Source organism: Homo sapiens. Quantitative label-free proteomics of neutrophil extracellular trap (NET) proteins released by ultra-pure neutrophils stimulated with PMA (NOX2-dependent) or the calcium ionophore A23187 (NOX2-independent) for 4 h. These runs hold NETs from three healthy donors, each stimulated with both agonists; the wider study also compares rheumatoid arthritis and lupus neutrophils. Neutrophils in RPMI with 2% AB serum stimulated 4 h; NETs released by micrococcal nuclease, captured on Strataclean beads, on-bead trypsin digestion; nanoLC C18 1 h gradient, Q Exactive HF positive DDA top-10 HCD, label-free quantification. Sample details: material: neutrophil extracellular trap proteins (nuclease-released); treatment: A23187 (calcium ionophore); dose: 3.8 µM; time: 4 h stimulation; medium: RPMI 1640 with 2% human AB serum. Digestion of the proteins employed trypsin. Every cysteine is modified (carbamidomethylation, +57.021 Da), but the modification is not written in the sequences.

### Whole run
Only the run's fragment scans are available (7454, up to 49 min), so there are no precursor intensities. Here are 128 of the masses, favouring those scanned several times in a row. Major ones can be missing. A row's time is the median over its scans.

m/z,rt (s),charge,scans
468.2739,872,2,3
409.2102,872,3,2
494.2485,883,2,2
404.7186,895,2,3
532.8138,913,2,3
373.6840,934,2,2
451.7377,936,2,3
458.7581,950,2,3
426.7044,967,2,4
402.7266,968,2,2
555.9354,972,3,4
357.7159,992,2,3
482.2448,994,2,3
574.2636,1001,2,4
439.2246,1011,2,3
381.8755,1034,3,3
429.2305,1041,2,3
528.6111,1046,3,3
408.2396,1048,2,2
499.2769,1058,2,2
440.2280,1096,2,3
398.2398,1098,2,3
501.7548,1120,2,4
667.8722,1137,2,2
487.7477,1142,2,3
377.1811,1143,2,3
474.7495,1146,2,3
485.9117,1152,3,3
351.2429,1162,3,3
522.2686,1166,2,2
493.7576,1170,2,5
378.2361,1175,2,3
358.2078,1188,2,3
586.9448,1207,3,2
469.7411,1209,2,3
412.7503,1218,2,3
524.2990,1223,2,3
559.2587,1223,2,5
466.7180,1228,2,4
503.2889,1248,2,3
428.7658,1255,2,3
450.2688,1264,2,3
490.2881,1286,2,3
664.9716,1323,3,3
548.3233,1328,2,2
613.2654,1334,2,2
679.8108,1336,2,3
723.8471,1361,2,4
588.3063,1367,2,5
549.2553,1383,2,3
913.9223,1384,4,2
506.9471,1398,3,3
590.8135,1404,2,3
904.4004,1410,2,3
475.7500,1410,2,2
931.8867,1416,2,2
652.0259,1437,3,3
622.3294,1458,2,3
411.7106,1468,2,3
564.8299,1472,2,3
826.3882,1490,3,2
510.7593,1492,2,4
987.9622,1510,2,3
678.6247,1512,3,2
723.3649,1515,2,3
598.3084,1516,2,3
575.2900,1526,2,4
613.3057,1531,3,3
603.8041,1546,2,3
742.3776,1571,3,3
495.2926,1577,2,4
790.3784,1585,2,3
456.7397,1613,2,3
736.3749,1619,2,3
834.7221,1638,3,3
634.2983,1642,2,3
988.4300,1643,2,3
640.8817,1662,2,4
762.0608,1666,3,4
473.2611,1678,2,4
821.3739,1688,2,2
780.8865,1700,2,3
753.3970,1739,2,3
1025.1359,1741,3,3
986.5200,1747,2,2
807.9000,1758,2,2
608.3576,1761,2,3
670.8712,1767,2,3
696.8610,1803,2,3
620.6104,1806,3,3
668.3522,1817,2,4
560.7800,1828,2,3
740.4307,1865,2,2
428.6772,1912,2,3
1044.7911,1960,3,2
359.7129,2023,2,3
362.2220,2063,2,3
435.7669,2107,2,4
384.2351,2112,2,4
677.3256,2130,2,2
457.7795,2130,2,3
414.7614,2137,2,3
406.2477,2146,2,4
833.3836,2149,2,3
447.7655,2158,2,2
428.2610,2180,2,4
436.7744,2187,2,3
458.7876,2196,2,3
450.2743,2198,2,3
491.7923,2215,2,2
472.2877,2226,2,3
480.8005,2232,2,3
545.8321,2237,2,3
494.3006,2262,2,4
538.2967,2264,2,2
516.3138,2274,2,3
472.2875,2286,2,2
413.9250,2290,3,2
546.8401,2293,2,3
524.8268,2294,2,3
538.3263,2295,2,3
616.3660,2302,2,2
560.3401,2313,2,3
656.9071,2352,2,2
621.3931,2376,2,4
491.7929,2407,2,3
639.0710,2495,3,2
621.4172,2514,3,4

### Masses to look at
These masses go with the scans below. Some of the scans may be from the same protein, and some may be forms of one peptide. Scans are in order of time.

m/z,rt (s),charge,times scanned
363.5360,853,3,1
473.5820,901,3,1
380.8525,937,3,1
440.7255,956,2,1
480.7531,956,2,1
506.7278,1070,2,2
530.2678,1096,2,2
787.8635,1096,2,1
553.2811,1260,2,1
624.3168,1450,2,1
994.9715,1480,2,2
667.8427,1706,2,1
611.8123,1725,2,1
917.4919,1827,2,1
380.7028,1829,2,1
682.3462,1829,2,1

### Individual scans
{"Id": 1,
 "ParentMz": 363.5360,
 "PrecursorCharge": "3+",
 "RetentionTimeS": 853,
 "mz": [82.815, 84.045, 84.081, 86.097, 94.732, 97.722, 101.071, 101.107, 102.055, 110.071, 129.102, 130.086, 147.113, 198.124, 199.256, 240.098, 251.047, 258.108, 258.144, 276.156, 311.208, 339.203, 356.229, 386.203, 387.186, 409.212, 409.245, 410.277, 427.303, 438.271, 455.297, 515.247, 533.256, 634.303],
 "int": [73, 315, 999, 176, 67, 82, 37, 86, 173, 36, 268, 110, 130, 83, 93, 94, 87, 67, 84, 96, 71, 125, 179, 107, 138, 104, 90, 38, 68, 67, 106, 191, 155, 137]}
What each peak is:
84.045	immonium E-H2O
84.081	immonium K-NH3
86.097	immonium L/I
101.071	immonium Q
101.107	a1
102.055	immonium E
129.102	y1-H2O
130.086	y1-NH3
147.113	y1
258.144	y2-H2O
276.156	y2
339.203	b3-NH3
356.229	b3
386.203	y3-H2O
387.186	y3-NH3
427.303	a4
438.271	b4-NH3
455.297	b4
515.247	y4-H2O
533.256	y4
634.303	y5
Putative peptide: KLNVTEQEK
Probability correct: 99%
Source protein: Alpha-enolase (ENO1, P06733)

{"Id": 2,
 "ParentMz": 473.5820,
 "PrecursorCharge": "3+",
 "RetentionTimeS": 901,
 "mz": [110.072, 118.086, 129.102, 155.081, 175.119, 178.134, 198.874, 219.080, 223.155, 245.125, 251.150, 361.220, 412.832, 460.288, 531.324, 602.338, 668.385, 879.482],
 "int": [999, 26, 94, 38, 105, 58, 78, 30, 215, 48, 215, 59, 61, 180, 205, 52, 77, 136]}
What each peak is:
110.072	immonium H
175.119	y1
219.080	internal AM(+15.99)
223.155	a2
245.125	y2-NH3
251.150	b2
361.220	y3
460.288	y4
531.324	y5
668.385	y6
879.482	y8
Putative peptide: HLAM(+15.99)APNHAVVSR
Probability correct: 99%
Source protein: Lactotransferrin (LTF, P02788)

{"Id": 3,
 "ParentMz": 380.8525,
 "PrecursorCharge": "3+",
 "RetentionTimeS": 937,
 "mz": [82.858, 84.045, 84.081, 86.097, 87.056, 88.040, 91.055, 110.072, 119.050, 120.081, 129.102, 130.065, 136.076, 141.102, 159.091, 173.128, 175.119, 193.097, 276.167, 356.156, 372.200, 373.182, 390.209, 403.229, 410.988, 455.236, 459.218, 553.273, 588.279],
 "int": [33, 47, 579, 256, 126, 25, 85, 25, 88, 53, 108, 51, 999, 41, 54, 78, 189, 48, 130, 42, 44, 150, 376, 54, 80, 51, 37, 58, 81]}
What each peak is:
84.045	immonium E-H2O
84.081	immonium K-NH3
87.056	immonium N
136.076	immonium Y
159.091	immonium W
175.119	y1
276.167	y2
372.200	y3-H2O
373.182	y3-NH3
390.209	y3
553.273	y4
588.279	b5
Putative peptide: KWESGYNTR
Probability correct: 99%
Source protein: Lysozyme C (LYZ, P61626)

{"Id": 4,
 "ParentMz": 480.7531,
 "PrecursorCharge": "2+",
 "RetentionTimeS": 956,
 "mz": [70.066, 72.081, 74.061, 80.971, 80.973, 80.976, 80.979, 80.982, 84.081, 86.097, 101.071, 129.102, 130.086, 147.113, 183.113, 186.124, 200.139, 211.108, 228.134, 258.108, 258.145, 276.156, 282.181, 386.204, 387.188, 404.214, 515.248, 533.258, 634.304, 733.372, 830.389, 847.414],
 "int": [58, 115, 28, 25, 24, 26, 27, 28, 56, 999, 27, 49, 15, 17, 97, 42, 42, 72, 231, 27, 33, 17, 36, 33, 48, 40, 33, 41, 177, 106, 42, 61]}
Relative to scan 1, this peptide measures about 128.09 Da lighter. Recurring here: that scan's y1, y2, y4 and y5. Moved by the same mass: scan 1's b3 to 228.134 (b2 here).
What each peak is:
72.081	immonium V
74.061	immonium T
84.081	immonium K-NH3
86.097	immonium L/I
101.071	immonium Q
129.102	y1-H2O
130.086	y1-NH3
147.113	y1
200.139	a2
211.108	b2-NH3
228.134	b2
258.108	internal EQ
258.145	y2-H2O
276.156	y2
386.204	y3-H2O
387.188	y3-NH3
404.214	y3
515.248	y4-H2O
533.258	y4
634.304	y5
733.372	y6
830.389	y7-NH3
847.414	y7
Putative peptide: LNVTEQEK
Probability correct: 99%
Source protein: Alpha-enolase (ENO1, P06733)

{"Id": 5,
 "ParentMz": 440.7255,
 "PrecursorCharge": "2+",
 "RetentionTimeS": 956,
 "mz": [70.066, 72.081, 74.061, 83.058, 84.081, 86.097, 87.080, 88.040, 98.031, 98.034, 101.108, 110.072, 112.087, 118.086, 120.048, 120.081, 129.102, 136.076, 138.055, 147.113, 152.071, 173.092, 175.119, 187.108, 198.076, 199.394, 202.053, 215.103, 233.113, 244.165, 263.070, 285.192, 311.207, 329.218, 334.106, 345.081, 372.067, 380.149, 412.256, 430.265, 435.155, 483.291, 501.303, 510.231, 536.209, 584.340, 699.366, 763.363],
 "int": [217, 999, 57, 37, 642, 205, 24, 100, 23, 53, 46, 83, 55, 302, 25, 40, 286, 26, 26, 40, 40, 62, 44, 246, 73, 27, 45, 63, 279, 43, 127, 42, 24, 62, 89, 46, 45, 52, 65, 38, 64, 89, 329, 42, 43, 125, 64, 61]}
What each peak is:
72.081	immonium V
74.061	immonium T
84.081	immonium K-NH3
88.040	immonium D
101.108	a1
118.086	y1
173.092	internal TA
215.103	y2-H2O
233.113	y2
263.070	internal M(+15.99)D
311.207	b3-H2O
329.218	b3
334.106	internal AM(+15.99)D
380.149	y3
412.256	b4-H2O
430.265	b4
435.155	internal TAM(+15.99)D
483.291	b5-H2O
501.303	b5
584.340	b6-CH4SO
699.366	b7-CH4SO
763.363	b7
Putative peptide: KTVTAM(+15.99)DV
Probability correct: 99%
Source protein: Histone H4 (H4C1, P62805)

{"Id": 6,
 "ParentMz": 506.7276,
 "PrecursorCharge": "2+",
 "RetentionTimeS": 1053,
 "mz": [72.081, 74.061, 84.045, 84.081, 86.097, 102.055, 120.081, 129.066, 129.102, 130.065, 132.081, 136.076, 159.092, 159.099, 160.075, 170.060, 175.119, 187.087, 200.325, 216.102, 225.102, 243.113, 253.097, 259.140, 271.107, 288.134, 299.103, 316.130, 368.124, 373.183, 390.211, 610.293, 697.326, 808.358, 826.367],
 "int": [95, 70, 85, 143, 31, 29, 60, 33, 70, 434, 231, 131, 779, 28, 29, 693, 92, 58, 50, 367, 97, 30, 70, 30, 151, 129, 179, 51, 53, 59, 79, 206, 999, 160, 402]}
What each peak is:
74.061	immonium T
84.045	immonium E-H2O
102.055	immonium E
136.076	immonium Y
159.092	immonium W
175.119	y1
259.140	y2-NH3
288.134	a2
316.130	b2
373.183	y3-NH3
390.211	y3
610.293	y5
697.326	y6
808.358	y7-H2O
826.367	y7
Putative peptide: WESGYNTR
Probability correct: 99%
Source protein: Lysozyme C (LYZ, P61626)

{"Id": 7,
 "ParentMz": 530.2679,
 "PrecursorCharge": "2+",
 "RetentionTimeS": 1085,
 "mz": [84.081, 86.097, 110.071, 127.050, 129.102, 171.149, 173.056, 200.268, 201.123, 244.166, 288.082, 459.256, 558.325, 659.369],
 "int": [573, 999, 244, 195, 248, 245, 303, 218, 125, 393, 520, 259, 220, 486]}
What each peak is:
84.081	immonium K-NH3
86.097	immonium L/I
129.102	y1-H2O
173.056	b2
201.123	internal TV
244.166	y2
288.082	b3
459.256	y4
558.325	y5
659.369	y6
Putative peptide: GDDLTVTNPK
Probability correct: 99%
Source protein: Alpha-enolase (ENO1, P06733) (or a close relative)

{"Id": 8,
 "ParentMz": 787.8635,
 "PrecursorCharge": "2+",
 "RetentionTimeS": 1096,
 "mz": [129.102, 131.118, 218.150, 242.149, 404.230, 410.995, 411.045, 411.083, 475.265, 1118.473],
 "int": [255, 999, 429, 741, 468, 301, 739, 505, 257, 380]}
What each peak is:
129.102	y1-H2O
218.150	y2
242.149	b2
404.230	y3
475.265	y4
1118.473	y10
Putative peptide: LQNTDGNNNEAWAK
Probability correct: 45%
Other contenders: IQNTDGNNNEAWAK - 45%
I/L variants: identical fragment masses.
Source protein: Lactotransferrin (LTF, P02788)

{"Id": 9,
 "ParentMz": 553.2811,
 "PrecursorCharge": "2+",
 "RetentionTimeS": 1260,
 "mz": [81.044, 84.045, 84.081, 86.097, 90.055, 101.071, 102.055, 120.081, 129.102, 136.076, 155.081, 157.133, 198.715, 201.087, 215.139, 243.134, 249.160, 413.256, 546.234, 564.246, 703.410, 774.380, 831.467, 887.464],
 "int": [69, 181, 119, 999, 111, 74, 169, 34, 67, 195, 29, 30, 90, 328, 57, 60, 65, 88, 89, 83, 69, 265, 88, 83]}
What each peak is:
84.045	immonium E-H2O
84.081	immonium K-NH3
86.097	immonium L/I
90.055	y1
102.055	immonium E
201.087	y2-H2O
215.139	internal LE-CO
243.134	internal LE
546.234	b5-H2O
564.246	b5
774.380	b7
887.464	b8
Putative peptide: KCSTSPLLEA
Probability correct: 90%
Source protein: Lactotransferrin (LTF, P02788)

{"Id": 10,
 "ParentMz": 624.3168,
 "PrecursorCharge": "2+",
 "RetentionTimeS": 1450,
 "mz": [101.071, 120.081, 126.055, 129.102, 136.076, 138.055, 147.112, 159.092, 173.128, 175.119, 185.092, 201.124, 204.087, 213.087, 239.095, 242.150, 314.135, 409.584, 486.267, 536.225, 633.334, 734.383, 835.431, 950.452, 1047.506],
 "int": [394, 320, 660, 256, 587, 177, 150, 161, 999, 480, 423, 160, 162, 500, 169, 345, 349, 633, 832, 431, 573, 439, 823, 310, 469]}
What each peak is:
120.081	immonium F
173.128	a2
175.119	y1
185.092	internal PD-CO
201.124	b2
213.087	internal PD
314.135	internal PDT
486.267	y4
633.334	y5
734.383	y6
835.431	y7
950.452	y8
1047.506	y9
Putative peptide: SLPDTTFPVDR
Probability correct: 99%
Source protein: Olfactomedin-4 (OLFM4, Q6UX06)

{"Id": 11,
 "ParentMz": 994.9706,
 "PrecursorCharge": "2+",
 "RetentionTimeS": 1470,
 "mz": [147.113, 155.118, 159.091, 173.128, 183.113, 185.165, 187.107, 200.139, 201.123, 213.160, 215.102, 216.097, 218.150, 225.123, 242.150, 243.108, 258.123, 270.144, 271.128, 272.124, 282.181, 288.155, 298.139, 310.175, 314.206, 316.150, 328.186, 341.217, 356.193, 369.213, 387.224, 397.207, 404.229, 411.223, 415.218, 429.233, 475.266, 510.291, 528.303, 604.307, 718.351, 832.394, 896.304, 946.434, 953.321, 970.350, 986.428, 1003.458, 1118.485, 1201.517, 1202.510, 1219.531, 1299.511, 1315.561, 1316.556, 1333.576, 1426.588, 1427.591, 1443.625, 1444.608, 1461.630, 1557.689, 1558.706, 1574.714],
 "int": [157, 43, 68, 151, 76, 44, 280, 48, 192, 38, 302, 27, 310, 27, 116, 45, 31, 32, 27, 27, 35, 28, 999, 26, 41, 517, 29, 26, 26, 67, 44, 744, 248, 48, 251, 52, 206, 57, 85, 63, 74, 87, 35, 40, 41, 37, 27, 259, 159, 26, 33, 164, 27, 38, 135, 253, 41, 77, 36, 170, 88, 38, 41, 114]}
What each peak is:
147.113	y1
159.091	immonium W
185.165	internal VL-CO
187.107	a2
200.139	y2-H2O
201.123	y2-NH3
213.160	internal VL
215.102	b2
216.097	internal NT
218.150	y2
242.150	internal LQ
243.108	internal QN
258.123	internal AW
288.155	a3
298.139	b3-H2O
314.206	internal TVL
316.150	b3
341.217	internal VLQ
356.193	internal LQN
387.224	a4
397.207	b4-H2O
404.229	y3
415.218	b4
475.266	y4
510.291	b5-H2O
528.303	b5
604.307	y5
718.351	y6
832.394	y7
946.434	y8
986.428	y9-NH3
1003.458	y9
1118.485	y10
1201.517	y11-H2O
1202.510	y11-NH3
1219.531	y11
1315.561	y12-H2O
1316.556	y12-NH3
1333.576	y12
1443.625	y13-H2O
1444.608	y13-NH3
1461.630	y13
1557.689	y14-NH3
1574.714	y14
Putative peptide: DVTVLQNTDGNNNEAWAK
Probability correct: 99%
Source protein: Lactotransferrin (LTF, P02788)

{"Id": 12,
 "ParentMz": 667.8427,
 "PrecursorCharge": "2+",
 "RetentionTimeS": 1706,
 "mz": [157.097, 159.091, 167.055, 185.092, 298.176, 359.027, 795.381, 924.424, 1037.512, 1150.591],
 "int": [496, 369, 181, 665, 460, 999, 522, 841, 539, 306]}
What each peak is:
157.097	a2
185.092	b2
298.176	b3
795.381	y6
924.424	y7
1037.512	y8
1150.591	y9
Putative peptide: SPLLEACEFLR
Probability correct: 90%
Source protein: Lactotransferrin (LTF, P02788)

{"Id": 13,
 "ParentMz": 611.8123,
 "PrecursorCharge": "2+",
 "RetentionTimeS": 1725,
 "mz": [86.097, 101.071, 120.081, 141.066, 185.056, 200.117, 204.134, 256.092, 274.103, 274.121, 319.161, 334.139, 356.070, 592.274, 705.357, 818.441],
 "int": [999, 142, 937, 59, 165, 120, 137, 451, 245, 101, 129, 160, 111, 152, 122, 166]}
What each peak is:
86.097	immonium L/I
120.081	immonium F
204.134	y2
274.121	internal LC
319.161	y3
334.139	b3
592.274	y5
705.357	y6
818.441	y7
Putative peptide: ADFALLCLDGK
Probability correct: 99%
Source protein: Lactotransferrin (LTF, P02788)

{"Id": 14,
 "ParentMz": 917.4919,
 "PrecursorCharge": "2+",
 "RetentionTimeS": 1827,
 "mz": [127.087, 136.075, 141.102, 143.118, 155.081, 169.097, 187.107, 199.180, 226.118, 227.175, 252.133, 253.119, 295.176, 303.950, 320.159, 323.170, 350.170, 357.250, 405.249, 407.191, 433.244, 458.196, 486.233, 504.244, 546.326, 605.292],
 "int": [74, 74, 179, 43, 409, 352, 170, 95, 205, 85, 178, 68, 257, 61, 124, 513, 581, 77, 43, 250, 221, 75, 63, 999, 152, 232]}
What each peak is:
127.087	internal PG-CO
136.075	immonium Y
141.102	internal PA-CO
155.081	internal PG
169.097	internal PA
199.180	a2
226.118	internal GPA
227.175	b2
252.133	internal PGP
253.119	y2
320.159	internal GYV
323.170	internal PGPA
350.170	y3
407.191	y4
433.244	internal IGYV
458.196	internal SNQQ
504.244	y5
546.326	b5
605.292	y6
Putative peptide: IIGYVISNQQITPGPAY
Probability correct: 90%
Source protein: Cell adhesion molecule CEACAM8 (CEACAM8, P31997)

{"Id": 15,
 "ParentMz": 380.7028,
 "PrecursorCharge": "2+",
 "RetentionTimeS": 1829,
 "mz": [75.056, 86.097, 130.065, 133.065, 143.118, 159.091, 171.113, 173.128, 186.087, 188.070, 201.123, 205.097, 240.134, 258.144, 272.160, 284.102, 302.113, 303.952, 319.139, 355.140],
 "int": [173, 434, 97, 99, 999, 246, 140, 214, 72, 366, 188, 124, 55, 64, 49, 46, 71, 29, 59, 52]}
What each peak is:
86.097	immonium L/I
143.118	a2
159.091	immonium W
171.113	b2
173.128	internal IS-CO
186.087	internal AN
201.123	internal IS
205.097	y1
240.134	b3-H2O
258.144	b3
272.160	internal SLA
302.113	y2-NH3
319.139	y2
Putative peptide: GISLANW
Probability correct: 95%
Source protein: Lysozyme C (LYZ, P61626)

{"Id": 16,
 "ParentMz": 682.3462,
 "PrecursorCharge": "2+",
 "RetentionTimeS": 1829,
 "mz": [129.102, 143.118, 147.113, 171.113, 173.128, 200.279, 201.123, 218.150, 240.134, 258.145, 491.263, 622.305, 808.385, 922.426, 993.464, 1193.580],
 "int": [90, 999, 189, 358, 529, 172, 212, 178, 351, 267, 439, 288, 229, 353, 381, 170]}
Relative to scan 15, the neutral mass is about 603.29 Da heavier. Shared peaks include scan 15's b2 and b3. Moved by the same mass: that scan's y1 to 808.385 (y6 here), y2 to 922.426 (y7 here).
What each peak is:
129.102	y1-H2O
143.118	a2
147.113	y1
171.113	b2
201.123	y2-NH3
218.150	y2
240.134	b3-H2O
258.145	b3
491.263	y4
622.305	y5
808.385	y6
922.426	y7
993.464	y8
1193.580	y10
Putative peptide: GISLANWMCLAK
Probability correct: 99%
Source protein: Lysozyme C (LYZ, P61626)

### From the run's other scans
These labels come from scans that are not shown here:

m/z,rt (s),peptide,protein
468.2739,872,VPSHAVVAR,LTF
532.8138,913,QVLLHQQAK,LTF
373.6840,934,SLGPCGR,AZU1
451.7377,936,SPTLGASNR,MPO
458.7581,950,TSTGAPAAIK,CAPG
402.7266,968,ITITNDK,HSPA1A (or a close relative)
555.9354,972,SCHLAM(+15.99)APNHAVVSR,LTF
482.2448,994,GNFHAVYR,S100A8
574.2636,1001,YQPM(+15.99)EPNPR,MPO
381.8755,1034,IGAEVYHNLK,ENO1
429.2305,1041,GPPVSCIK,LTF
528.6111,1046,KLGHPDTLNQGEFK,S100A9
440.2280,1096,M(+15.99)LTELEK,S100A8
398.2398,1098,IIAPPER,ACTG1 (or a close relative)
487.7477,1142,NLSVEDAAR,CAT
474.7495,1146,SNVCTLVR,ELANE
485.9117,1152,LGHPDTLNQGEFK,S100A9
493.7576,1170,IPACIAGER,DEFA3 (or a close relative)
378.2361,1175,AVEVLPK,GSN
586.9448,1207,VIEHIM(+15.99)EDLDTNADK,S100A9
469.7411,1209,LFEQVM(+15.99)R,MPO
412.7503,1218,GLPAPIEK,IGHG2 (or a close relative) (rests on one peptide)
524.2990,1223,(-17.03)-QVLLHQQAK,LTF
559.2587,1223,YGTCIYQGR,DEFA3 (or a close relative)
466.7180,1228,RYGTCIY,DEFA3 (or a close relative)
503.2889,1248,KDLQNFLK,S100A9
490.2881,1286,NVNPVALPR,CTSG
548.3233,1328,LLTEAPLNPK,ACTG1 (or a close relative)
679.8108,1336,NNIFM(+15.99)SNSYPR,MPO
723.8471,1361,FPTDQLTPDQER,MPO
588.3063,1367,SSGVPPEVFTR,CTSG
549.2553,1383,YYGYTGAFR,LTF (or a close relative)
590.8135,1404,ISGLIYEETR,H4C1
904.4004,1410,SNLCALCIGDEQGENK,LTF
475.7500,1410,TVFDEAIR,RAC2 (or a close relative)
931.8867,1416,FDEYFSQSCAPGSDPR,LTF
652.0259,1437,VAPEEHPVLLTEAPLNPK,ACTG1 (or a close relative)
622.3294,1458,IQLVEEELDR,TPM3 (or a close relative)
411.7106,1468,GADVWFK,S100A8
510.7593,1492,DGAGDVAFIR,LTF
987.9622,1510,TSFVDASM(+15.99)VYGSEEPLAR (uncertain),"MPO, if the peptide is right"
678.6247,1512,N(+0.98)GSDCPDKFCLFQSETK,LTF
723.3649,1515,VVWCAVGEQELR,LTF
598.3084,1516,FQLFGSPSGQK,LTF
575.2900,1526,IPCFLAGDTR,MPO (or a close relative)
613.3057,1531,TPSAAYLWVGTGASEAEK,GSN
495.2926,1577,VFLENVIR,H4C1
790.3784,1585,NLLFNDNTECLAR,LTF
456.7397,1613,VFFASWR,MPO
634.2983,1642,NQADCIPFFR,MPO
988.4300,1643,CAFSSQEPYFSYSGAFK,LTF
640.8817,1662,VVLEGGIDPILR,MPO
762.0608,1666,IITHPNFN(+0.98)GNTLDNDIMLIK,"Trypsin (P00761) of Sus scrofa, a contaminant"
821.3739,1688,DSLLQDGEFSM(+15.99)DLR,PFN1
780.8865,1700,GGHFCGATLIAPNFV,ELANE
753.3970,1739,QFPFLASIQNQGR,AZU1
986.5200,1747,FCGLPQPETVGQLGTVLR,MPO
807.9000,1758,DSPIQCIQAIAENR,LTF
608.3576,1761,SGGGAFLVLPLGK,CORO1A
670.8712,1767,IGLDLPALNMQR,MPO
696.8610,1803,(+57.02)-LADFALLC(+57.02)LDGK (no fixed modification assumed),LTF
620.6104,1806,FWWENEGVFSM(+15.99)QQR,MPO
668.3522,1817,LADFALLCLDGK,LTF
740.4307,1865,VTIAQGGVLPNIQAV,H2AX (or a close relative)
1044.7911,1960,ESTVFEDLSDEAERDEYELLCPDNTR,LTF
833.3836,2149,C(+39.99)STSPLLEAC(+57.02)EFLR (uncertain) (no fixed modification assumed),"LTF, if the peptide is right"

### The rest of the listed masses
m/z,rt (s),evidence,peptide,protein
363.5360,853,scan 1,KLNVTEQEK,ENO1
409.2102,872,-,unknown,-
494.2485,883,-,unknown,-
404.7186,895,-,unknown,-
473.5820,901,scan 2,HLAM(+15.99)APNHAVVSR,LTF
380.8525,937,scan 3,KWESGYNTR,LYZ
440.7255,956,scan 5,KTVTAM(+15.99)DV,H4C1
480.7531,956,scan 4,LNVTEQEK,ENO1
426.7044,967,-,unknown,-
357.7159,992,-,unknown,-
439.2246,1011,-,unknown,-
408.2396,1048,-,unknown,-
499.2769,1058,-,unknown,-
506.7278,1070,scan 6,WESGYNTR,LYZ
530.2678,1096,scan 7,GDDLTVTNPK,ENO1 (or a close relative)
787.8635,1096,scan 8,LQNTDGNNNEAWAK (I or L uncertain),LTF
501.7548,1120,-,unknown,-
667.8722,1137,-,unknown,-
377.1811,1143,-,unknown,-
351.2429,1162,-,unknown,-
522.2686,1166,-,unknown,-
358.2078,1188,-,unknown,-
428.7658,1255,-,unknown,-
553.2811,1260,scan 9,KCSTSPLLEA,LTF
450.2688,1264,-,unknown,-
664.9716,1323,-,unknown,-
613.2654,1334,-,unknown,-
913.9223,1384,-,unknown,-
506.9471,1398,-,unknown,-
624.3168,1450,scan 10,SLPDTTFPVDR,OLFM4
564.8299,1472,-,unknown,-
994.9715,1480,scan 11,DVTVLQNTDGNNNEAWAK,LTF
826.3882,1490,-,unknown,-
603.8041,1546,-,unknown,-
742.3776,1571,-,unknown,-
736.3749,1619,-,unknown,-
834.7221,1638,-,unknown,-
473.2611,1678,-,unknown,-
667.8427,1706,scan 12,SPLLEACEFLR,LTF
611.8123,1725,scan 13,ADFALLCLDGK,LTF
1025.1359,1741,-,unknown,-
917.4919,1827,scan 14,IIGYVISNQQITPGPAY,CEACAM8
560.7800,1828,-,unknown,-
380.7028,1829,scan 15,GISLANW,LYZ
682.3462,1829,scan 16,GISLANWMCLAK,LYZ
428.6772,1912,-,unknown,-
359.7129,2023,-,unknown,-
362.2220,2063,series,"likely an ethoxylated polymer, in a series 44.026 Da apart in neutral mass",-
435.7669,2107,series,"likely an ethoxylated polymer, in a series 44.026 Da apart in neutral mass",-
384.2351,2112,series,"likely an ethoxylated polymer, in a series 44.026 Da apart in neutral mass",-
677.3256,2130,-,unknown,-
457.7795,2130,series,"likely an ethoxylated polymer, in a series 44.026 Da apart in neutral mass",-
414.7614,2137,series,"likely an ethoxylated polymer, in a series 44.026 Da apart in neutral mass",-
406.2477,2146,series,"likely an ethoxylated polymer, in a series 44.026 Da apart in neutral mass",-
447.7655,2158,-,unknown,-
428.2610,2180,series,"likely an ethoxylated polymer, in a series 44.026 Da apart in neutral mass",-
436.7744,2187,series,"likely an ethoxylated polymer, in a series 44.026 Da apart in neutral mass",-
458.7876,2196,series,"likely an ethoxylated polymer, in a series 44.026 Da apart in neutral mass",-
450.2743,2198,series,"likely an ethoxylated polymer, in a series 44.026 Da apart in neutral mass",-
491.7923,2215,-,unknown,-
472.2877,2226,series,"likely an ethoxylated polymer, in a series 44.026 Da apart in neutral mass",-
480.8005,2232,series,"likely an ethoxylated polymer, in a series 44.026 Da apart in neutral mass",-
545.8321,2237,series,"likely an ethoxylated polymer, in a series 44.026 Da apart in neutral mass",-
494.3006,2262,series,"likely an ethoxylated polymer, in a series 44.026 Da apart in neutral mass",-
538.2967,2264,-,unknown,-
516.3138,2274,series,"likely an ethoxylated polymer, in a series 44.026 Da apart in neutral mass",-
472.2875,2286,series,"likely an ethoxylated polymer, in a series 44.026 Da apart in neutral mass",-
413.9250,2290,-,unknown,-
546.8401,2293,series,"likely an ethoxylated polymer, in a series 44.026 Da apart in neutral mass",-
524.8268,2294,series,"likely an ethoxylated polymer, in a series 44.026 Da apart in neutral mass",-
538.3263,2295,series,"likely an ethoxylated polymer, in a series 44.026 Da apart in neutral mass",-
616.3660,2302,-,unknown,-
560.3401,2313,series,"likely an ethoxylated polymer, in a series 44.026 Da apart in neutral mass",-
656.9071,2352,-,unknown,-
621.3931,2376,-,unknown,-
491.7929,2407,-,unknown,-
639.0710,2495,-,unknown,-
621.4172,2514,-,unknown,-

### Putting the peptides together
- Scans 1, 4 and 7: 3 peptides of Alpha-enolase (ENO1, P06733). These scans cover residues 81-89 and 317-326 of its 434 residues. 1 of the peptides could also come from a close relative.
- Scans 2, 8, 9, 11, 12 and 13: 6 peptides of Lactotransferrin (LTF, P02788). These scans cover residues 566-583, 588-598, 609-621 and 695-709 of its 710 residues.
- Scans 3, 6, 15 and 16: 4 peptides of Lysozyme C (LYZ, P61626). These scans cover residues 40-59 of its 148 residues.